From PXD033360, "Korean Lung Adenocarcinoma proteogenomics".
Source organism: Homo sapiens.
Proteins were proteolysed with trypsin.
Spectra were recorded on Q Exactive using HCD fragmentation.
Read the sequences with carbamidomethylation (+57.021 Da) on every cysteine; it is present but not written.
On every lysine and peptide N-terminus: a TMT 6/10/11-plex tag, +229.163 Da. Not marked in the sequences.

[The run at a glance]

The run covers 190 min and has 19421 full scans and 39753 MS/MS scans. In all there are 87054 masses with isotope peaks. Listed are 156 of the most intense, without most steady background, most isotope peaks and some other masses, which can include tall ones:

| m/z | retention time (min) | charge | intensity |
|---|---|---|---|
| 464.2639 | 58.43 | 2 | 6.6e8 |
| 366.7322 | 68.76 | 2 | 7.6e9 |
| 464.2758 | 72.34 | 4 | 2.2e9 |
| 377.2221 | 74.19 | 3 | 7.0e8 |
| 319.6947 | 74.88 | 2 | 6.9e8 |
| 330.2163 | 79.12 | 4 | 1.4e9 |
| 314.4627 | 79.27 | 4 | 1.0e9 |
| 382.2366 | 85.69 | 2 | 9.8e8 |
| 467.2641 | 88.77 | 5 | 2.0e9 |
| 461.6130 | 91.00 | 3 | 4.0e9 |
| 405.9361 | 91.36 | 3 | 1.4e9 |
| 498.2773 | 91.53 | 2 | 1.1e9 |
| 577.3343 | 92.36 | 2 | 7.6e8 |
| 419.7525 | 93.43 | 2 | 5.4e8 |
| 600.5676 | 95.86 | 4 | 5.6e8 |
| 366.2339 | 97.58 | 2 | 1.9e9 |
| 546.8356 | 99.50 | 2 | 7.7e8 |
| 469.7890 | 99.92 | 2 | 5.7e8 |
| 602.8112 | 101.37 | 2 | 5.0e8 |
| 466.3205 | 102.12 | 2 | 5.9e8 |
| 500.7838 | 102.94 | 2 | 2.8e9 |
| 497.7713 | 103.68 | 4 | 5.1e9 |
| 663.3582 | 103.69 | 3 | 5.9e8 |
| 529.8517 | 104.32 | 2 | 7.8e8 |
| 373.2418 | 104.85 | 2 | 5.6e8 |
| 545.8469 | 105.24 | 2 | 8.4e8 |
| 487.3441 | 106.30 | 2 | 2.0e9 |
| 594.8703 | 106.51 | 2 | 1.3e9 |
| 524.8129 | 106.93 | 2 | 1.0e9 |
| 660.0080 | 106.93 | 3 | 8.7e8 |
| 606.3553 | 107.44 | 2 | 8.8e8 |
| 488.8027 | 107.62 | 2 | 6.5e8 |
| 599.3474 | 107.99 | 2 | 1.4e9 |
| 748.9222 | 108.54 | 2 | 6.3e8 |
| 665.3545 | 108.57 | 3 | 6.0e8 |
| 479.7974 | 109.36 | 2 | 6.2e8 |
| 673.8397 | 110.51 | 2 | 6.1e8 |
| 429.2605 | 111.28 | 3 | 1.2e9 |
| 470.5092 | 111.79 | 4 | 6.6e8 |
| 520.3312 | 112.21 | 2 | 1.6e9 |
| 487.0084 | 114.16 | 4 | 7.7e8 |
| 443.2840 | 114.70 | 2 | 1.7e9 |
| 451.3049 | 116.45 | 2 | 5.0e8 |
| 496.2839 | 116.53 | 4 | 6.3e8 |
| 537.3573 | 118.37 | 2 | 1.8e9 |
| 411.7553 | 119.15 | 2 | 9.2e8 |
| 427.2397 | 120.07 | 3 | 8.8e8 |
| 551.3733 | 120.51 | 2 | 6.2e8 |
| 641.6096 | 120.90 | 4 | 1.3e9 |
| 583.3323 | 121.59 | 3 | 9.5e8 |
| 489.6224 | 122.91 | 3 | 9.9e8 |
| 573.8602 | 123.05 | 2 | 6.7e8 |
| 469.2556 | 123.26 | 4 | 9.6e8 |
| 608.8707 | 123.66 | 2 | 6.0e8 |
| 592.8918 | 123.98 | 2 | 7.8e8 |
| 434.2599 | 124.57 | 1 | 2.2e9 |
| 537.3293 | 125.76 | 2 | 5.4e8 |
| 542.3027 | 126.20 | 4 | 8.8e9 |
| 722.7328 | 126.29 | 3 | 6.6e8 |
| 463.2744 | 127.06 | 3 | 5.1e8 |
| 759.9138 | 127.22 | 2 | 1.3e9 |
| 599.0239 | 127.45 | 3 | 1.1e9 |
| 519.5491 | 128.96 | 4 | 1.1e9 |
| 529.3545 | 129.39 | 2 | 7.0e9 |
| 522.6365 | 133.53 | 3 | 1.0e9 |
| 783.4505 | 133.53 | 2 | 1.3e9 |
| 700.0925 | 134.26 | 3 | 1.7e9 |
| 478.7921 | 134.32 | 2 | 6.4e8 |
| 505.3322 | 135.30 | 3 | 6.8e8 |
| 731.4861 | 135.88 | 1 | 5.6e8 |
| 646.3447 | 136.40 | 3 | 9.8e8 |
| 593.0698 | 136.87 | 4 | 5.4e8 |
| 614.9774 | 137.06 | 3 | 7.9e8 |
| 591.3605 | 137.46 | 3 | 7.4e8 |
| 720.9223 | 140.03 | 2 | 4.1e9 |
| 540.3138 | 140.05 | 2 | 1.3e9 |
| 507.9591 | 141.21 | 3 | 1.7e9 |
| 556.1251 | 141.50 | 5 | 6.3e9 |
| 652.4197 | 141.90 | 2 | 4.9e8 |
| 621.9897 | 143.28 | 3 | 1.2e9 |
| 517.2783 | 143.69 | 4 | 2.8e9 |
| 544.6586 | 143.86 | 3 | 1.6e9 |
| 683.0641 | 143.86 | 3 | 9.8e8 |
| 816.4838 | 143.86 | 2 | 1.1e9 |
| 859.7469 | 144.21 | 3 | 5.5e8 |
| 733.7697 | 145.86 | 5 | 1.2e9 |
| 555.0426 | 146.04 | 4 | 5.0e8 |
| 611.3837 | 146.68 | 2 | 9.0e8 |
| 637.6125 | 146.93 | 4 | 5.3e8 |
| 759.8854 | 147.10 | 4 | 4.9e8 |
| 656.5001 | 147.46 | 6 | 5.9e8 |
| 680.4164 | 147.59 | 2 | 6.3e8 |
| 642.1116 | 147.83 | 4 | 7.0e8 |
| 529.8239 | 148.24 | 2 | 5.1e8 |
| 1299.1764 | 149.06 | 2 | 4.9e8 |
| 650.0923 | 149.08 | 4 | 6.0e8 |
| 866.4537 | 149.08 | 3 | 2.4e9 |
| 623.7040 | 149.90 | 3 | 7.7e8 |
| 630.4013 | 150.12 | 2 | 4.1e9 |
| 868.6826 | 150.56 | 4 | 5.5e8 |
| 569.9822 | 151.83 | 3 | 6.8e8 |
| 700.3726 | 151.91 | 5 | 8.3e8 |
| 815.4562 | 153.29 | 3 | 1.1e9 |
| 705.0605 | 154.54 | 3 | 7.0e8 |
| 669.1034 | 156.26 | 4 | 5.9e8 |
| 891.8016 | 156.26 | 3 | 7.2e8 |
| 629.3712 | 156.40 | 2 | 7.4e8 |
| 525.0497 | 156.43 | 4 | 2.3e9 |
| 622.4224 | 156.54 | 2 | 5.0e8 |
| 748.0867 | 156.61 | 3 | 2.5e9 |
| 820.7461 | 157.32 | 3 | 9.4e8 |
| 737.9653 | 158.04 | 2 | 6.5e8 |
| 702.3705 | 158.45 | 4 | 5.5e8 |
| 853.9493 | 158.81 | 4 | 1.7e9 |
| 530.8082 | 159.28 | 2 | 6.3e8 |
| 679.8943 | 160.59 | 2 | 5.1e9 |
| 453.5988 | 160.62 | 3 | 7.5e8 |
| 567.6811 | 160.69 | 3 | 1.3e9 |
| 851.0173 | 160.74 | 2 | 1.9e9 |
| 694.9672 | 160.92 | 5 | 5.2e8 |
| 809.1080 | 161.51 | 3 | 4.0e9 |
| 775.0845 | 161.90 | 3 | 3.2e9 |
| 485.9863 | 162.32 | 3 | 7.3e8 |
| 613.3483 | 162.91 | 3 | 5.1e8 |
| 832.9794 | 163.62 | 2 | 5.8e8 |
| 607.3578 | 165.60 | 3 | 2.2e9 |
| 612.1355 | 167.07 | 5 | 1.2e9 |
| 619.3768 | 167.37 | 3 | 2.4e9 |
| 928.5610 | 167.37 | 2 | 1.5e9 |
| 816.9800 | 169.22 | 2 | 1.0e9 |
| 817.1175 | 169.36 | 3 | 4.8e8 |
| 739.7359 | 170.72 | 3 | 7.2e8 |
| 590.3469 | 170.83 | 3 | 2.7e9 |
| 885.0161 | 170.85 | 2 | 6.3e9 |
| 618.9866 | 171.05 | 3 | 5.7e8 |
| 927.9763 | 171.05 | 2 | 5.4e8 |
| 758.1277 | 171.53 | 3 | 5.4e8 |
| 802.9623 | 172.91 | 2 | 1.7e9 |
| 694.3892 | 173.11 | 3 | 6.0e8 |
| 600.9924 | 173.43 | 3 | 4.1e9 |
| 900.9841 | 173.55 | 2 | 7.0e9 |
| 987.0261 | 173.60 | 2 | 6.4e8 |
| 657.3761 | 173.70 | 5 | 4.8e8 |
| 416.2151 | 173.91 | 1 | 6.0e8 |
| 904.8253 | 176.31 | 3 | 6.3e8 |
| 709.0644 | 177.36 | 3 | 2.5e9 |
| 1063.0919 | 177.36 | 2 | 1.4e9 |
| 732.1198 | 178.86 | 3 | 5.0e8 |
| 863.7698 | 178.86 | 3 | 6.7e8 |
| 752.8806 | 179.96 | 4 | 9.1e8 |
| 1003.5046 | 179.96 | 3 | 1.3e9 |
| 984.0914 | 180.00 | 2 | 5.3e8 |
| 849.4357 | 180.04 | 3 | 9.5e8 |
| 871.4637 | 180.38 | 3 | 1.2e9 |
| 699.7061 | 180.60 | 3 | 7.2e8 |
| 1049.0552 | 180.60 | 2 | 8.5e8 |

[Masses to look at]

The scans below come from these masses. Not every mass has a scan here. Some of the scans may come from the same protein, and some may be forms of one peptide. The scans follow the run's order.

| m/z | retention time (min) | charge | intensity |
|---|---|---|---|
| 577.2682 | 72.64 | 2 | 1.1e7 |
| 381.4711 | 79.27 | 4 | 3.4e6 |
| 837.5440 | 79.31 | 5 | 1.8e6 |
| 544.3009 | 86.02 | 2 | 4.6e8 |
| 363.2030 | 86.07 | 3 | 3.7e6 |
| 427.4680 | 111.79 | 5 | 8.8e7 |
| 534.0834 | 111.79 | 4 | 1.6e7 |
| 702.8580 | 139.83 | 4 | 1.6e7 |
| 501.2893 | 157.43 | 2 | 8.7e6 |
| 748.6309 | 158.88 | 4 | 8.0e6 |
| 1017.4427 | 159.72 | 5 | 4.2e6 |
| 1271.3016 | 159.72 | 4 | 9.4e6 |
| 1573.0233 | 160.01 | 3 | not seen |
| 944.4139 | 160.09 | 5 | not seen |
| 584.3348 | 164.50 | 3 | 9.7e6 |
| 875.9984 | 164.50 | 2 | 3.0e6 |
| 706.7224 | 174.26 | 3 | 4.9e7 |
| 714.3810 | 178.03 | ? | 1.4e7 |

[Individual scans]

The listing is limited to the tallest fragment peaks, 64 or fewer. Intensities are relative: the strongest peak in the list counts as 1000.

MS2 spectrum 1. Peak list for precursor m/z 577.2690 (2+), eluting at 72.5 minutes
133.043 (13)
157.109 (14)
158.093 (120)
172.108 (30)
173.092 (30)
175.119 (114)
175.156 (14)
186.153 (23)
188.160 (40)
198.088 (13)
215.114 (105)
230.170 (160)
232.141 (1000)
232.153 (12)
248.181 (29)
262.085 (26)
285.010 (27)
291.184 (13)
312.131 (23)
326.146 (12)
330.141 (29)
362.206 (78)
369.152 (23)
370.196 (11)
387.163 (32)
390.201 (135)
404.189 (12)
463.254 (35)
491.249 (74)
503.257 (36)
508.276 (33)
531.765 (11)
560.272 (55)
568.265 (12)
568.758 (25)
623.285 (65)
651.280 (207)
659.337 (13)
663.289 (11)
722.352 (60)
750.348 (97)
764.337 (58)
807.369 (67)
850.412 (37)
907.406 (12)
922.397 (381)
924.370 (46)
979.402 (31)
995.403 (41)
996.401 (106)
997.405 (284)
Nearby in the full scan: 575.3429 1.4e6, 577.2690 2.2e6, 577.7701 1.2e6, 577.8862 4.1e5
Assigned peaks:
- y1 +R, 175.119
- y2 +G, 232.141
- y4 +GN[+0.9840], 404.189
- y5 +V, 503.257
- y6 +C, 663.289
- y7 +T, 764.337
- b1 +C, 390.201
- b2 +T, 491.249
- b3 +C, 651.280
- b4 +V, 750.348
- b5 +G, 807.369
- b6 +N[+0.9840], 922.397
- y1-H2O, 157.109
- y1-NH3, 158.093
- y2-NH3, 215.114
- y3-NH3, 330.141
- y4-NH3, 387.163
- a1, 362.206
- a2, 463.254
- a3, 623.285
- a4, 722.352
- p-H2O^2, 568.265
- p-NH3^2, 568.758
- int TC, 262.085
- immonium C(cam), 133.043
- tag ion, 230.170
Top candidate: CTCVGN[+0.9840]GR (firm)

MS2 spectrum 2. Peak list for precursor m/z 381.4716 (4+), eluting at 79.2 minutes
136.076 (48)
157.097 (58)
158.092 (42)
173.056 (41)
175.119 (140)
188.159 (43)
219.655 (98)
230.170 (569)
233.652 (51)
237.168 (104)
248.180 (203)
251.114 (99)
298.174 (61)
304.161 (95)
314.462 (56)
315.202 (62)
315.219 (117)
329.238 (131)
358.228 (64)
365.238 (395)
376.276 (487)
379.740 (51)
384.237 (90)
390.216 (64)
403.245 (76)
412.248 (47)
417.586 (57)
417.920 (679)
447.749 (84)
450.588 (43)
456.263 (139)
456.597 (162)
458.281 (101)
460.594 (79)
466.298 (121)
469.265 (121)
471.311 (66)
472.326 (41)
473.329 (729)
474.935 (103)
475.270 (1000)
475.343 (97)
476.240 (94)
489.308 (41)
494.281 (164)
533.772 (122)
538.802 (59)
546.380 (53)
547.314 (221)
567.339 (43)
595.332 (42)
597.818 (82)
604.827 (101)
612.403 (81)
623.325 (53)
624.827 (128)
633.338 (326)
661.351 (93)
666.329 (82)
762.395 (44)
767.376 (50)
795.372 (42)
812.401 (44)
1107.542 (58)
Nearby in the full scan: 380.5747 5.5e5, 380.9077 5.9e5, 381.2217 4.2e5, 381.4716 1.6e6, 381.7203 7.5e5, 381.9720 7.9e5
Assigned peaks:
- y1 +K, 376.276
- y2 +P, 473.329
- y2^2, 237.168
- y3^2 +R, 315.219
- y4^2 +E, 379.740
- y8^2, 597.818
- b1 +V, 329.238
- y3-NH3, 612.403
- immonium Y, 136.076
- tag ion, 230.170
Top candidate: VGDTYERPK (firm)

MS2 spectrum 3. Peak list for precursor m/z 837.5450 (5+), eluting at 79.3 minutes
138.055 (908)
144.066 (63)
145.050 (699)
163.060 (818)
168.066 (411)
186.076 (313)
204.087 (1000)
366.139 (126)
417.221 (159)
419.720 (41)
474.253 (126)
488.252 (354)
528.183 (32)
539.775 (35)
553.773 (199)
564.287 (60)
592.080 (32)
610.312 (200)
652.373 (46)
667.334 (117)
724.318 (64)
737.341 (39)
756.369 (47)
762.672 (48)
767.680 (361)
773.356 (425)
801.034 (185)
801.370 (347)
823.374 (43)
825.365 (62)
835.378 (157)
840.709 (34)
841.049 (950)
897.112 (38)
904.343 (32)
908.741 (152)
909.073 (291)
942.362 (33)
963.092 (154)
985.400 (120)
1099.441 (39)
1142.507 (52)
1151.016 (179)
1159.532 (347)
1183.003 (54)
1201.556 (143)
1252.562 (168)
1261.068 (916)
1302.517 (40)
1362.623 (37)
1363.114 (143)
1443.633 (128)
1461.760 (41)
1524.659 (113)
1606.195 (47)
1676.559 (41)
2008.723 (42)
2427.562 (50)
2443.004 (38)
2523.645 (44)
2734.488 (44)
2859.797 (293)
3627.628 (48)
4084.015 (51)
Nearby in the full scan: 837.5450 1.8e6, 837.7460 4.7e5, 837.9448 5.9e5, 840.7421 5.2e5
Assigned peaks:
- y4, 417.221
- y5 +F, 564.287
- y6 +C, 724.318
- y7 +T, 825.365
- y8 +C, 985.400
- y9 +N, 1099.441
- b3 +RHE, 652.373
- b5^2 +EG, 419.720
- b6^2 +H, 488.252
- b7^2 +M, 553.773
- b8^2 +L, 610.312
- b9^2 +N, 667.334
- oxonium HexNAc fragment, 138.055
- oxonium HexNAc fragment, 144.066
- oxonium HexNAc-2H2O, 168.066
- oxonium HexNAc-H2O, 186.076
- oxonium HexNAc, 204.087
- oxonium HexHexNAc, 366.139
- Y0^3, 773.356
- Y1^3, 841.049
- Y2^3, 908.741
- Y0^2, 1159.532
- Y1^2, 1261.068
- Y2^2, 1362.623
- Y3^2, 1443.633
- Y4^2, 1524.659
- Y2^3 isotope, 909.073
- Y2^2 isotope, 1363.114
Top candidate: RHEEGHMLN[+1864.6342]CTCFGQGR with an M+1 precursor (good)

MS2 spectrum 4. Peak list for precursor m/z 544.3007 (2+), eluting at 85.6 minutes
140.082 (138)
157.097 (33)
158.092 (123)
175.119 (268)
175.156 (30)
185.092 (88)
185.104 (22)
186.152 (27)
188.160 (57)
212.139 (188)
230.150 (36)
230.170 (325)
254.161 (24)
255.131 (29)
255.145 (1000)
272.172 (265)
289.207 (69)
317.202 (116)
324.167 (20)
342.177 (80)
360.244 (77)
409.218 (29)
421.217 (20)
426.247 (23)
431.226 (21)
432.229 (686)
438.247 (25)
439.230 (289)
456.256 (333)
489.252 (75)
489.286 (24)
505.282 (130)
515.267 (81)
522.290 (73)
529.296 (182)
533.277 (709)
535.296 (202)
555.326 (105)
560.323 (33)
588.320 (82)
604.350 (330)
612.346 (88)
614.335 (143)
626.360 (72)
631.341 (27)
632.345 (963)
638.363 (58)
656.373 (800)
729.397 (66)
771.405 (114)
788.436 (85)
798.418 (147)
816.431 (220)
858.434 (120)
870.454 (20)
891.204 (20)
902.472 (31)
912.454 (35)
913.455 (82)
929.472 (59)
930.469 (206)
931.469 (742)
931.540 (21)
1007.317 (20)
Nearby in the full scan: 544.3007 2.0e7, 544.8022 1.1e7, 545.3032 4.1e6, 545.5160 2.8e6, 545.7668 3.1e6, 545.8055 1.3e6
Assigned peaks:
- y1 +R, 175.119
- y2 +P, 272.172
- y4 +PS, 456.256
- y5 +V, 555.326
- y6 +T, 656.373
- y7 +D, 771.405
- b1 +S, 317.202
- b2 +D, 432.229
- b3 +T, 533.277
- b4 +V, 632.345
- b5 +P, 729.397
- b6 +S, 816.431
- y1-NH3, 158.092
- y2-H2O, 254.161
- y2-NH3, 255.145
- y3-NH3, 342.177
- y4-H2O, 438.247
- y4-NH3, 439.230
- y6-H2O, 638.363
- b3-H2O, 515.267
- b4-H2O, 614.335
- b6-H2O, 798.418
- a1, 289.207
- a3, 505.282
- a4, 604.350
- a6, 788.436
- p-H2O^2, 535.296
- int PS-CO, 157.097
- int PS, 185.092
- tag ion, 230.170
Top candidate: SDTVPSPR (firm)

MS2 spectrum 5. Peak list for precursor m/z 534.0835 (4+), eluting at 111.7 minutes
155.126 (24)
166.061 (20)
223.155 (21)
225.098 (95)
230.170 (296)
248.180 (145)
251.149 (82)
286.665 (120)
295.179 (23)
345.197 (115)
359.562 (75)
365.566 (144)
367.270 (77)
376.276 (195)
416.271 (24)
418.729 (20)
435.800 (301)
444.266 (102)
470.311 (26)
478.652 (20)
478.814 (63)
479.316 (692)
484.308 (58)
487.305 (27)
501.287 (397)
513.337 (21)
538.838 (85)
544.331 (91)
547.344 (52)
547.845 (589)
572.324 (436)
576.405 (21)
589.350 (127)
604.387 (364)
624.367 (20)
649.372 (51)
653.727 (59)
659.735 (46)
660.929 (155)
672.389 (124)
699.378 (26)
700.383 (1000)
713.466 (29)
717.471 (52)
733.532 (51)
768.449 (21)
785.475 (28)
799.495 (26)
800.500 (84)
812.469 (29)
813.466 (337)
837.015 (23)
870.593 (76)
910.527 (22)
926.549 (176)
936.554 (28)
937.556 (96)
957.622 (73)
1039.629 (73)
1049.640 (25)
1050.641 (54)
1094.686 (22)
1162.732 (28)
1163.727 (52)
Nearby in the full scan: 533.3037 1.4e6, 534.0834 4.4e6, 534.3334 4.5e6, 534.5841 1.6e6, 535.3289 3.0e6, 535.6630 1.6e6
Assigned peaks:
- y1 +K, 376.276
- y2 +K, 733.532
- y2^2, 367.270
- y3 +H, 870.593
- y3^2, 435.800
- y4 +S, 957.622
- y4^2, 479.316
- y5 +H, 1094.686
- y5^2, 547.845
- y5^3, 365.566
- y6^2 +L, 604.387
- y7^2 +L, 660.929
- y8^2 +I, 717.471
- y8^3, 478.652
- b1 +D, 345.197
- b2 +V, 444.266
- b3 +G, 501.287
- b4 +A, 572.324
- b5 +Q, 700.383
- b6 +I, 813.466
- b7 +L, 926.549
- b8 +L, 1039.629
- y4-H2O^2, 470.311
- y5-H2O^2, 538.838
- y11-NH3^2, 837.015
- a2, 416.271
- a4, 544.331
- a5, 672.389
- a6, 785.475
- int LH-CO, 223.155
- int HS, 225.098
- int LH, 251.149
- tag ion, 230.170
Top candidate: DVGAQILLHSHKK (firm)

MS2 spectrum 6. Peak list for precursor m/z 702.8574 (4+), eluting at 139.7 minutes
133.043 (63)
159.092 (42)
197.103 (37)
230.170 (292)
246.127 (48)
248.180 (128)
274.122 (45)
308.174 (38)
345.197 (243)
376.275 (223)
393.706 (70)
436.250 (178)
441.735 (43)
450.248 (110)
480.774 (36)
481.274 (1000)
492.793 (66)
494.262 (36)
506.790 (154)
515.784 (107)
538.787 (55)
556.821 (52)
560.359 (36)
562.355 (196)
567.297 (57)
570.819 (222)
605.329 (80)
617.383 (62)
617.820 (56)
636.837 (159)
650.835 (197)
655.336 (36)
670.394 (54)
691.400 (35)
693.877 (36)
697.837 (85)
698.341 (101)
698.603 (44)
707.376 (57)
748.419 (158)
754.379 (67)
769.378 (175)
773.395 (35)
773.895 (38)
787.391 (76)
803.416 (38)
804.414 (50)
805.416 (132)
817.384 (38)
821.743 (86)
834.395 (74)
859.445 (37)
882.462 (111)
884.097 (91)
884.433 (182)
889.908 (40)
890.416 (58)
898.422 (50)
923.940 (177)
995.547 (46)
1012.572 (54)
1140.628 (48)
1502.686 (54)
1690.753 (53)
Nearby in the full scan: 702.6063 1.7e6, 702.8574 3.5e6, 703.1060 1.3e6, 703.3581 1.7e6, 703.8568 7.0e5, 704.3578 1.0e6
Assigned peaks:
- y1 +K, 376.275
- y2 +W, 562.355
- y3 +E, 691.400
- y4 +G, 748.419
- y6^2 +GR, 481.274
- y7^2 +N[+0.9840], 538.787
- y8^2 +G, 567.297
- y9^2 +T, 617.820
- y10^2 +C, 697.837
- y11^2 +I, 754.379
- y12^2 +C, 834.395
- y13^2 +Q, 898.422
- y19^3, 821.743
- b1 +D, 345.197
- b3^2 +NR, 308.174
- b5^2 +GN, 393.706
- b6^2 +L, 450.248
- b7 +L, 1012.572
- b7^2, 506.790
- b8 +Q, 1140.628
- b8^2, 570.819
- b9^2 +C, 650.835
- b10^2 +I, 707.376
- b11^2 +C, 787.391
- b14^2 +TGN[+0.9840], 923.940
- y13-NH3^2, 889.908
- b4-NH3, 655.336
- b5-NH3, 769.378
- b6-NH3, 882.462
- b6-NH3^2, 441.735
- b7-NH3, 995.547
- int CI-CO, 246.127
- int CI, 274.122
- immonium C(cam), 133.043
- immonium W, 159.092
- tag ion, 230.170
- y10^2 isotope, 698.341
- y13-NH3^2 isotope, 890.416
Top candidate: DNRGNLLQCICTGN[+0.9840]GRGEWK with an M+1 precursor (good)

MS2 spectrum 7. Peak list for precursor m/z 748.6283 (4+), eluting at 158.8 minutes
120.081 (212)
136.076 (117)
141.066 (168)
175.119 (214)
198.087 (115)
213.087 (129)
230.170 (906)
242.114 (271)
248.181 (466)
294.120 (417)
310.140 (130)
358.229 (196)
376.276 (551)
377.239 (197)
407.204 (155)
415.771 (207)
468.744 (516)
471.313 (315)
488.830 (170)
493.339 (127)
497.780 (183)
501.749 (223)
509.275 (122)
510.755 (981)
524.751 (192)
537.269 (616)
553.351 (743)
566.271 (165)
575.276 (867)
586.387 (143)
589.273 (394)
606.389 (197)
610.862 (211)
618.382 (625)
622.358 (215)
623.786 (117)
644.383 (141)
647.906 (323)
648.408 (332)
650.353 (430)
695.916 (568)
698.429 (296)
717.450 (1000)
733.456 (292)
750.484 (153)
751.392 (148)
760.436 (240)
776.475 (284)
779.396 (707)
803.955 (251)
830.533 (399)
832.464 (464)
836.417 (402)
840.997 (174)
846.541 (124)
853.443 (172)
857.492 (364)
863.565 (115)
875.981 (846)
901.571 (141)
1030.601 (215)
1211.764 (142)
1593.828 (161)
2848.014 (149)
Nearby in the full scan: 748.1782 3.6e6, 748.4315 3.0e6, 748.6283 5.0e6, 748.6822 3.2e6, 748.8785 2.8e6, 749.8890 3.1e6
Assigned peaks:
- y1 +K, 376.276
- y4 +FAR, 750.484
- y5 +I, 863.565
- y6^2 +L, 488.830
- y7^2 +E, 553.351
- y8^2 +D, 610.862
- y10^2 +GL, 695.916
- y11^2 +E, 760.436
- y12^2 +S, 803.955
- y13^2 +G, 832.464
- y14^2 +S, 875.981
- b1 +F, 377.239
- b2 +C, 537.269
- b3 +L, 650.353
- b4 +E, 779.396
- b5 +G, 836.417
- y3-NH3, 586.387
- y4-NH3, 733.456
- y5-NH3, 846.541
- a2, 509.275
- a3, 622.358
- immonium F, 120.081
- tag ion, 230.170
Top candidate: FCLEGM[+15.9949]EESGSEGLDELIFARK (firm)

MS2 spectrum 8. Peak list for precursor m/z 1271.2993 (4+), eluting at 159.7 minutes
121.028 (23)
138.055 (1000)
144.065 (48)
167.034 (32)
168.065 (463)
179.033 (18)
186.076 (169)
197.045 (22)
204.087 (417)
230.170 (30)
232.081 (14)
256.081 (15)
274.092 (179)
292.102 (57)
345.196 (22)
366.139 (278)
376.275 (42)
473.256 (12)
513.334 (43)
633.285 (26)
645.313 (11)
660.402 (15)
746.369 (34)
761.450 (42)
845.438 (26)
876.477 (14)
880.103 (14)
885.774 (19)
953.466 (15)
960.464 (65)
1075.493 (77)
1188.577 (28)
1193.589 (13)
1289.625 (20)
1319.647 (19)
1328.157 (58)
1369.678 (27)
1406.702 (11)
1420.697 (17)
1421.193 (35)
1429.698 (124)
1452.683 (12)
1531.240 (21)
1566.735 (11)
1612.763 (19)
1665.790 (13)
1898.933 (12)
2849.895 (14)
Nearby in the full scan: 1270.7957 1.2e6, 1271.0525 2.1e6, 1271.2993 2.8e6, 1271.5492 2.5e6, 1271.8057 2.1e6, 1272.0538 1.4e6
Assigned peaks:
- y1 +K, 376.275
- y2 +H, 513.334
- y3 +F, 660.402
- y4 +T, 761.450
- y5 +D, 876.477
- b1 +D, 345.196
- b2 +Q, 473.256
- b3 +C, 633.285
- b4 +I, 746.369
- b5 +V, 845.438
- b6 +D, 960.464
- b7 +D, 1075.493
- b8 +I, 1188.577
- b9 +T, 1289.625
- b10 +Y, 1452.683
- b11 +N, 1566.735
- b12 +V, 1665.790
- oxonium HexNAc fragment, 138.055
- oxonium HexNAc fragment, 144.065
- oxonium HexNAc-2H2O, 168.065
- oxonium HexNAc-H2O, 186.076
- oxonium HexNAc, 204.087
- oxonium HexHexNAc, 366.139
- Y0^3, 885.774
- Y1^3, 953.466
- Y0^2, 1328.157
- Y1^2, 1429.698
- Y2^2, 1531.240
- tag ion, 230.170
Top candidate: DQCIVDDITYNVNDTFHK, glycosylated (about 2426 Da of glycan, composition uncertain), taking the precursor as the M+1 isotope peak (good)

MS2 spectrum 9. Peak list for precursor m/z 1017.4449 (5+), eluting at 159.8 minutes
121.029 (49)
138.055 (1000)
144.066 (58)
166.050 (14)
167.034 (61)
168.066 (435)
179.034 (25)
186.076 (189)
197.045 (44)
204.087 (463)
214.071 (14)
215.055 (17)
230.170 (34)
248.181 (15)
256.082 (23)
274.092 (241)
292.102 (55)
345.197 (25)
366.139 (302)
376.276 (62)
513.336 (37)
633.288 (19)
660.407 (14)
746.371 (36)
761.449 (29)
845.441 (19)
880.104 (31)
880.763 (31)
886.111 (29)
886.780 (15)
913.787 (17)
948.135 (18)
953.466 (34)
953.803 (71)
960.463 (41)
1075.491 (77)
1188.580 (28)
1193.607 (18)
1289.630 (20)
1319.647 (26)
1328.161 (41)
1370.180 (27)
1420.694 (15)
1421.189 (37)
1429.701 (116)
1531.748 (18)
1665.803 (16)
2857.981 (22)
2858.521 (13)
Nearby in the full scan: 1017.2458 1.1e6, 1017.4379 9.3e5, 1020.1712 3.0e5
Assigned peaks:
- y1 +K, 376.276
- y2 +H, 513.336
- y3 +F, 660.407
- y4 +T, 761.449
- b1 +D, 345.197
- b3 +QC, 633.288
- b4 +I, 746.371
- b5 +V, 845.441
- b6 +D, 960.463
- b7 +D, 1075.491
- b8 +I, 1188.580
- b9 +T, 1289.630
- b12 +YNV, 1665.803
- oxonium HexNAc fragment, 138.055
- oxonium HexNAc fragment, 144.066
- oxonium HexNAc-2H2O, 168.066
- oxonium HexNAc-H2O, 186.076
- oxonium HexNAc, 204.087
- oxonium HexHexNAc, 366.139
- Y1^3, 953.466
- Y0^2, 1328.161
- Y1^2, 1429.701
- tag ion, 230.170
- Y1^3 isotope, 953.803
Top candidate: DQCIVDDITYNVNDTFHK, glycosylated (about 2426 Da of glycan, composition uncertain), taking the precursor as the M+2 isotope peak (good)

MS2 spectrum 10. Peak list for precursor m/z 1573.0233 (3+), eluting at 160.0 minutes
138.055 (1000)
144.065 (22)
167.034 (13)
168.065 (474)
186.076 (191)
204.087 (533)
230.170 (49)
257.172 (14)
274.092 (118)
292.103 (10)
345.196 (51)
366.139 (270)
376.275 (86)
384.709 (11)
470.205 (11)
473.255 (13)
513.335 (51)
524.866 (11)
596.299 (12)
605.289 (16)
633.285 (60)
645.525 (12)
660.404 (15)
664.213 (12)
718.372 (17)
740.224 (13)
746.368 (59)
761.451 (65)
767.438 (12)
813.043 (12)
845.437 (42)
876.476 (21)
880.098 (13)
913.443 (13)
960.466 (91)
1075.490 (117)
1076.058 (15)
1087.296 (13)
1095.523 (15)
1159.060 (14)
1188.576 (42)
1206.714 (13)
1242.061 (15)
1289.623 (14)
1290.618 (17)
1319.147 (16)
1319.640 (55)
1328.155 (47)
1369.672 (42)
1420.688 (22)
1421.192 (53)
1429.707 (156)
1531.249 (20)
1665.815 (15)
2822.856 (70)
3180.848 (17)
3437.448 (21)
Assigned peaks:
- y1 +K, 376.275
- y2 +H, 513.335
- y2^2, 257.172
- y3 +F, 660.404
- y4 +T, 761.451
- y5 +D, 876.476
- b1 +D, 345.196
- b2 +Q, 473.255
- b3 +C, 633.285
- b4 +I, 746.368
- b5 +V, 845.437
- b6 +D, 960.466
- b7 +D, 1075.490
- b8 +I, 1188.576
- b9 +T, 1289.623
- a3, 605.289
- a4, 718.372
- oxonium HexNAc fragment, 138.055
- oxonium HexNAc fragment, 144.065
- oxonium HexNAc-2H2O, 168.065
- oxonium HexNAc-H2O, 186.076
- oxonium HexNAc, 204.087
- oxonium HexHexNAc, 366.139
- Y0^2, 1328.155
- Y1^2, 1429.707
- Y2^2, 1531.249
- tag ion, 230.170
- b9 isotope, 1290.618
Top candidate: DQCIVDDITYNVNDTFHK carrying about 2061 Da of N-glycan of unsettled composition, taking the precursor as the M+1 isotope peak (good)

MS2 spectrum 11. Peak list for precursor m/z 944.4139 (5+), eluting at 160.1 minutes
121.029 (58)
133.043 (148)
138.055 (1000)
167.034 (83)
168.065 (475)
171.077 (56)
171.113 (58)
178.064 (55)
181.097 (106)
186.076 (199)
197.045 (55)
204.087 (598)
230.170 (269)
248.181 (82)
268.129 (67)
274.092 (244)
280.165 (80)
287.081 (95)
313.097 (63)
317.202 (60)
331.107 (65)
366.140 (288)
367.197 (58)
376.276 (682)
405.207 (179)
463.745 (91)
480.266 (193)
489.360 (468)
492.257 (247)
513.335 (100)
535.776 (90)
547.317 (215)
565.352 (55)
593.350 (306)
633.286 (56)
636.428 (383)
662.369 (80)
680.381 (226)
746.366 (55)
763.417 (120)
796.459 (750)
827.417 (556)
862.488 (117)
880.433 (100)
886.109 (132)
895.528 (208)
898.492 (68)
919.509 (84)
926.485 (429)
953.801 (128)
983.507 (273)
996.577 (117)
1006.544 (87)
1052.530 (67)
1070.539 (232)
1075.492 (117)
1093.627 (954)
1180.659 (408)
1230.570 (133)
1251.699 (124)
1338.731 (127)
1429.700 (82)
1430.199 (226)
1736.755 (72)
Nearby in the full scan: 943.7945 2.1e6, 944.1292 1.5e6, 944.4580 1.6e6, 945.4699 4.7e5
Assigned peaks: none
Top candidate: unassigned

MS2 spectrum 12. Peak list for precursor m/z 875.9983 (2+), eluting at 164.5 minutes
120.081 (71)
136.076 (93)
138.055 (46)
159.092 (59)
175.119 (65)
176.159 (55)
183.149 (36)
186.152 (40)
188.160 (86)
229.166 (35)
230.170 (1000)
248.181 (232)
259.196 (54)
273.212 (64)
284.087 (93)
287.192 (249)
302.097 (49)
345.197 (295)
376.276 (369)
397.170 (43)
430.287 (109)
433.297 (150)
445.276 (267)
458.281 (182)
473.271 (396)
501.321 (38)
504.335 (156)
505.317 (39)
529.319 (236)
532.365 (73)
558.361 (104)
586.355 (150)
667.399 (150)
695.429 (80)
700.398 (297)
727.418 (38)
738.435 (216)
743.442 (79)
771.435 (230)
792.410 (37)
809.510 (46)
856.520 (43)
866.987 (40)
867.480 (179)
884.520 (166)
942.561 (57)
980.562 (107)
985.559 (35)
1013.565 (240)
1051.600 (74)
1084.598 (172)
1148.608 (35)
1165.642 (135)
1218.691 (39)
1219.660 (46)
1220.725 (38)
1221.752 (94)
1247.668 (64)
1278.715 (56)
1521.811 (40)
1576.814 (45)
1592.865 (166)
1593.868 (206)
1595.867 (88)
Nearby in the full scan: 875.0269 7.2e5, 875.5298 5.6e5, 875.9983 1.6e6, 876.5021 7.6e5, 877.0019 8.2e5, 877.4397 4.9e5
Assigned peaks:
- y1 +K, 376.276
- y2 +Q, 504.335
- y3 +Y, 667.399
- y4 +A, 738.435
- y5 +E, 867.480
- y6 +L, 980.562
- y7 +A, 1051.600
- y8 +N, 1165.642
- y9 +I, 1278.715
- b1 +G, 287.192
- b2 +W, 473.271
- b3 +I, 586.355
- b4 +N, 700.398
- b5 +A, 771.435
- b6 +L, 884.520
- b7 +E, 1013.565
- b8 +A, 1084.598
- b9 +Y, 1247.668
- y8-NH3, 1148.608
- a1, 259.196
- a2, 445.276
- a3, 558.361
- a5, 743.442
- a6, 856.520
- p-H2O^2, 866.987
- immonium Y, 136.076
- immonium W, 159.092
- tag ion, 230.170
Top candidate: GWINALEAYQK (firm)

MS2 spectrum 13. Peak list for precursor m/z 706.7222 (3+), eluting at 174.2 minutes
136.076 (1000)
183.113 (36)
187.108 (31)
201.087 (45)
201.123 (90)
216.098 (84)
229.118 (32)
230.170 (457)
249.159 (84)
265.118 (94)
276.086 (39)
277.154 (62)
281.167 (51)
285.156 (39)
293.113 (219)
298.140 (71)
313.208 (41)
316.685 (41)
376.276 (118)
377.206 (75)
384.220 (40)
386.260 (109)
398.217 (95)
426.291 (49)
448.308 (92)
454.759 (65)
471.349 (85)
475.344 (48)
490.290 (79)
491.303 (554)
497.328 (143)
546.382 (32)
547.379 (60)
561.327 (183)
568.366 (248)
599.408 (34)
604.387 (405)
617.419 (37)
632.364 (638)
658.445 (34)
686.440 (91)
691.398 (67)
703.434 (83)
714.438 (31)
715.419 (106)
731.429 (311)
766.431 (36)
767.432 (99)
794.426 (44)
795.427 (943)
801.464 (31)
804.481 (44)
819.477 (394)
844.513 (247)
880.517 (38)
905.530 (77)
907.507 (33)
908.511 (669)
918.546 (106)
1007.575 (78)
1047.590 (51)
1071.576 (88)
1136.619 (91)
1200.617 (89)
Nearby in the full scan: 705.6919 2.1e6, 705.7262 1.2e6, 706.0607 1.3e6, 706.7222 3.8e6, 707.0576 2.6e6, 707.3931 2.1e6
Assigned peaks:
- y2 +KD, 491.303
- y3 +L, 604.387
- y5 +SQ, 819.477
- y6 +V, 918.546
- y7 +E, 1047.590
- b1 +M[+15.9949], 377.206
- b2 +L, 490.290
- b3 +A, 561.327
- b4 +A, 632.364
- b5 +Y, 795.427
- b6 +L, 908.511
- b7 +Y, 1071.576
- b8 +E, 1200.617
- y4-H2O, 714.438
- y4-NH3, 715.419
- y5-H2O, 801.464
- b2-CH4SO, 426.291
- b3-CH4SO, 497.328
- b4-CH4SO, 568.366
- b5-CH4SO, 731.429
- b6-CH4SO, 844.513
- b7-CH4SO, 1007.575
- b8-CH4SO, 1136.619
- a5, 767.432
- a6, 880.517
- int VS, 187.108
- int EV-CO, 201.123
- int SQ, 216.098
- int EV, 229.118
- int YL-CO, 249.159
- int YE-CO, 265.118
- int YL, 277.154
- int YE, 293.113
- int LK, 471.349
- int QLK, 599.408
- int SQLK, 686.440
- immonium Y, 136.076
- tag ion, 230.170
Top candidate: M[+15.9949]LAAYLYEVSQLKD (firm)

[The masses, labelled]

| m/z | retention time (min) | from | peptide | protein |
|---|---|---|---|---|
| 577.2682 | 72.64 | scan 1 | CTCVGN[+0.9840]GR | FN1 |
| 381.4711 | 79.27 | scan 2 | VGDTYERPK | FN1 |
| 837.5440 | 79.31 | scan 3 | RHEEGHMLN[+1864.6342]CTCFGQGR with an M+1 precursor | FN1 |
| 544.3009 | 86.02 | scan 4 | SDTVPSPR | FN1 |
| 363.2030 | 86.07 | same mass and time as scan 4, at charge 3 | SDTVPSPR | FN1 |
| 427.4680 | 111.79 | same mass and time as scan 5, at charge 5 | DVGAQILLHSHKK | CNDP2 |
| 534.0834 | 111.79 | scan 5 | DVGAQILLHSHKK | CNDP2 |
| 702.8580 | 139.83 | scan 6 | DNRGNLLQCICTGN[+0.9840]GRGEWK with an M+1 precursor | FN1 |
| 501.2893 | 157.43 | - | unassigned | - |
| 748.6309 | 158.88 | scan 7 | FCLEGM[+15.9949]EESGSEGLDELIFARK | CNDP2 |
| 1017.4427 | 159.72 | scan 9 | DQCIVDDITYNVNDTFHK carrying about 2426 Da of N-glycan of unsettled composition, taking the precursor as the M+2 isotope peak | FN1 |
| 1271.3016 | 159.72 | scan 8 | DQCIVDDITYNVNDTFHK carrying about 2426 Da of N-glycan of unsettled composition, taking the precursor as the M+1 isotope peak | FN1 |
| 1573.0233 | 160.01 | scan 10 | DQCIVDDITYNVNDTFHK carrying about 2061 Da of N-glycan of unsettled composition, taking the precursor as the M+1 isotope peak | FN1 |
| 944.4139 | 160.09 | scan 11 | unassigned | - |
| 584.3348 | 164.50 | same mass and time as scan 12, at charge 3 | GWINALEAYQK | CNDP2 |
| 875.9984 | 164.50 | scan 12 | GWINALEAYQK | CNDP2 |
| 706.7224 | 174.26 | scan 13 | M[+15.9949]LAAYLYEVSQLKD | CNDP2 |
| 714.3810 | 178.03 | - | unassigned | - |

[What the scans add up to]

- Scans 1, 2, 3, 4, 6, 8, 9 and 10: 6 peptides of Fibronectin (FN1, P02751). These scans cover residues 108-116, 250-269, 496-503, 516-550 and 904-911 of its 2477 residues.
- Scans 5, 7, 12 and 13: 4 peptides of Cytosolic non-specific dipeptidase (CNDP2, Q96KP4). These scans cover residues 139-149, 160-181, 290-302 and 462-475 of its 475 residues.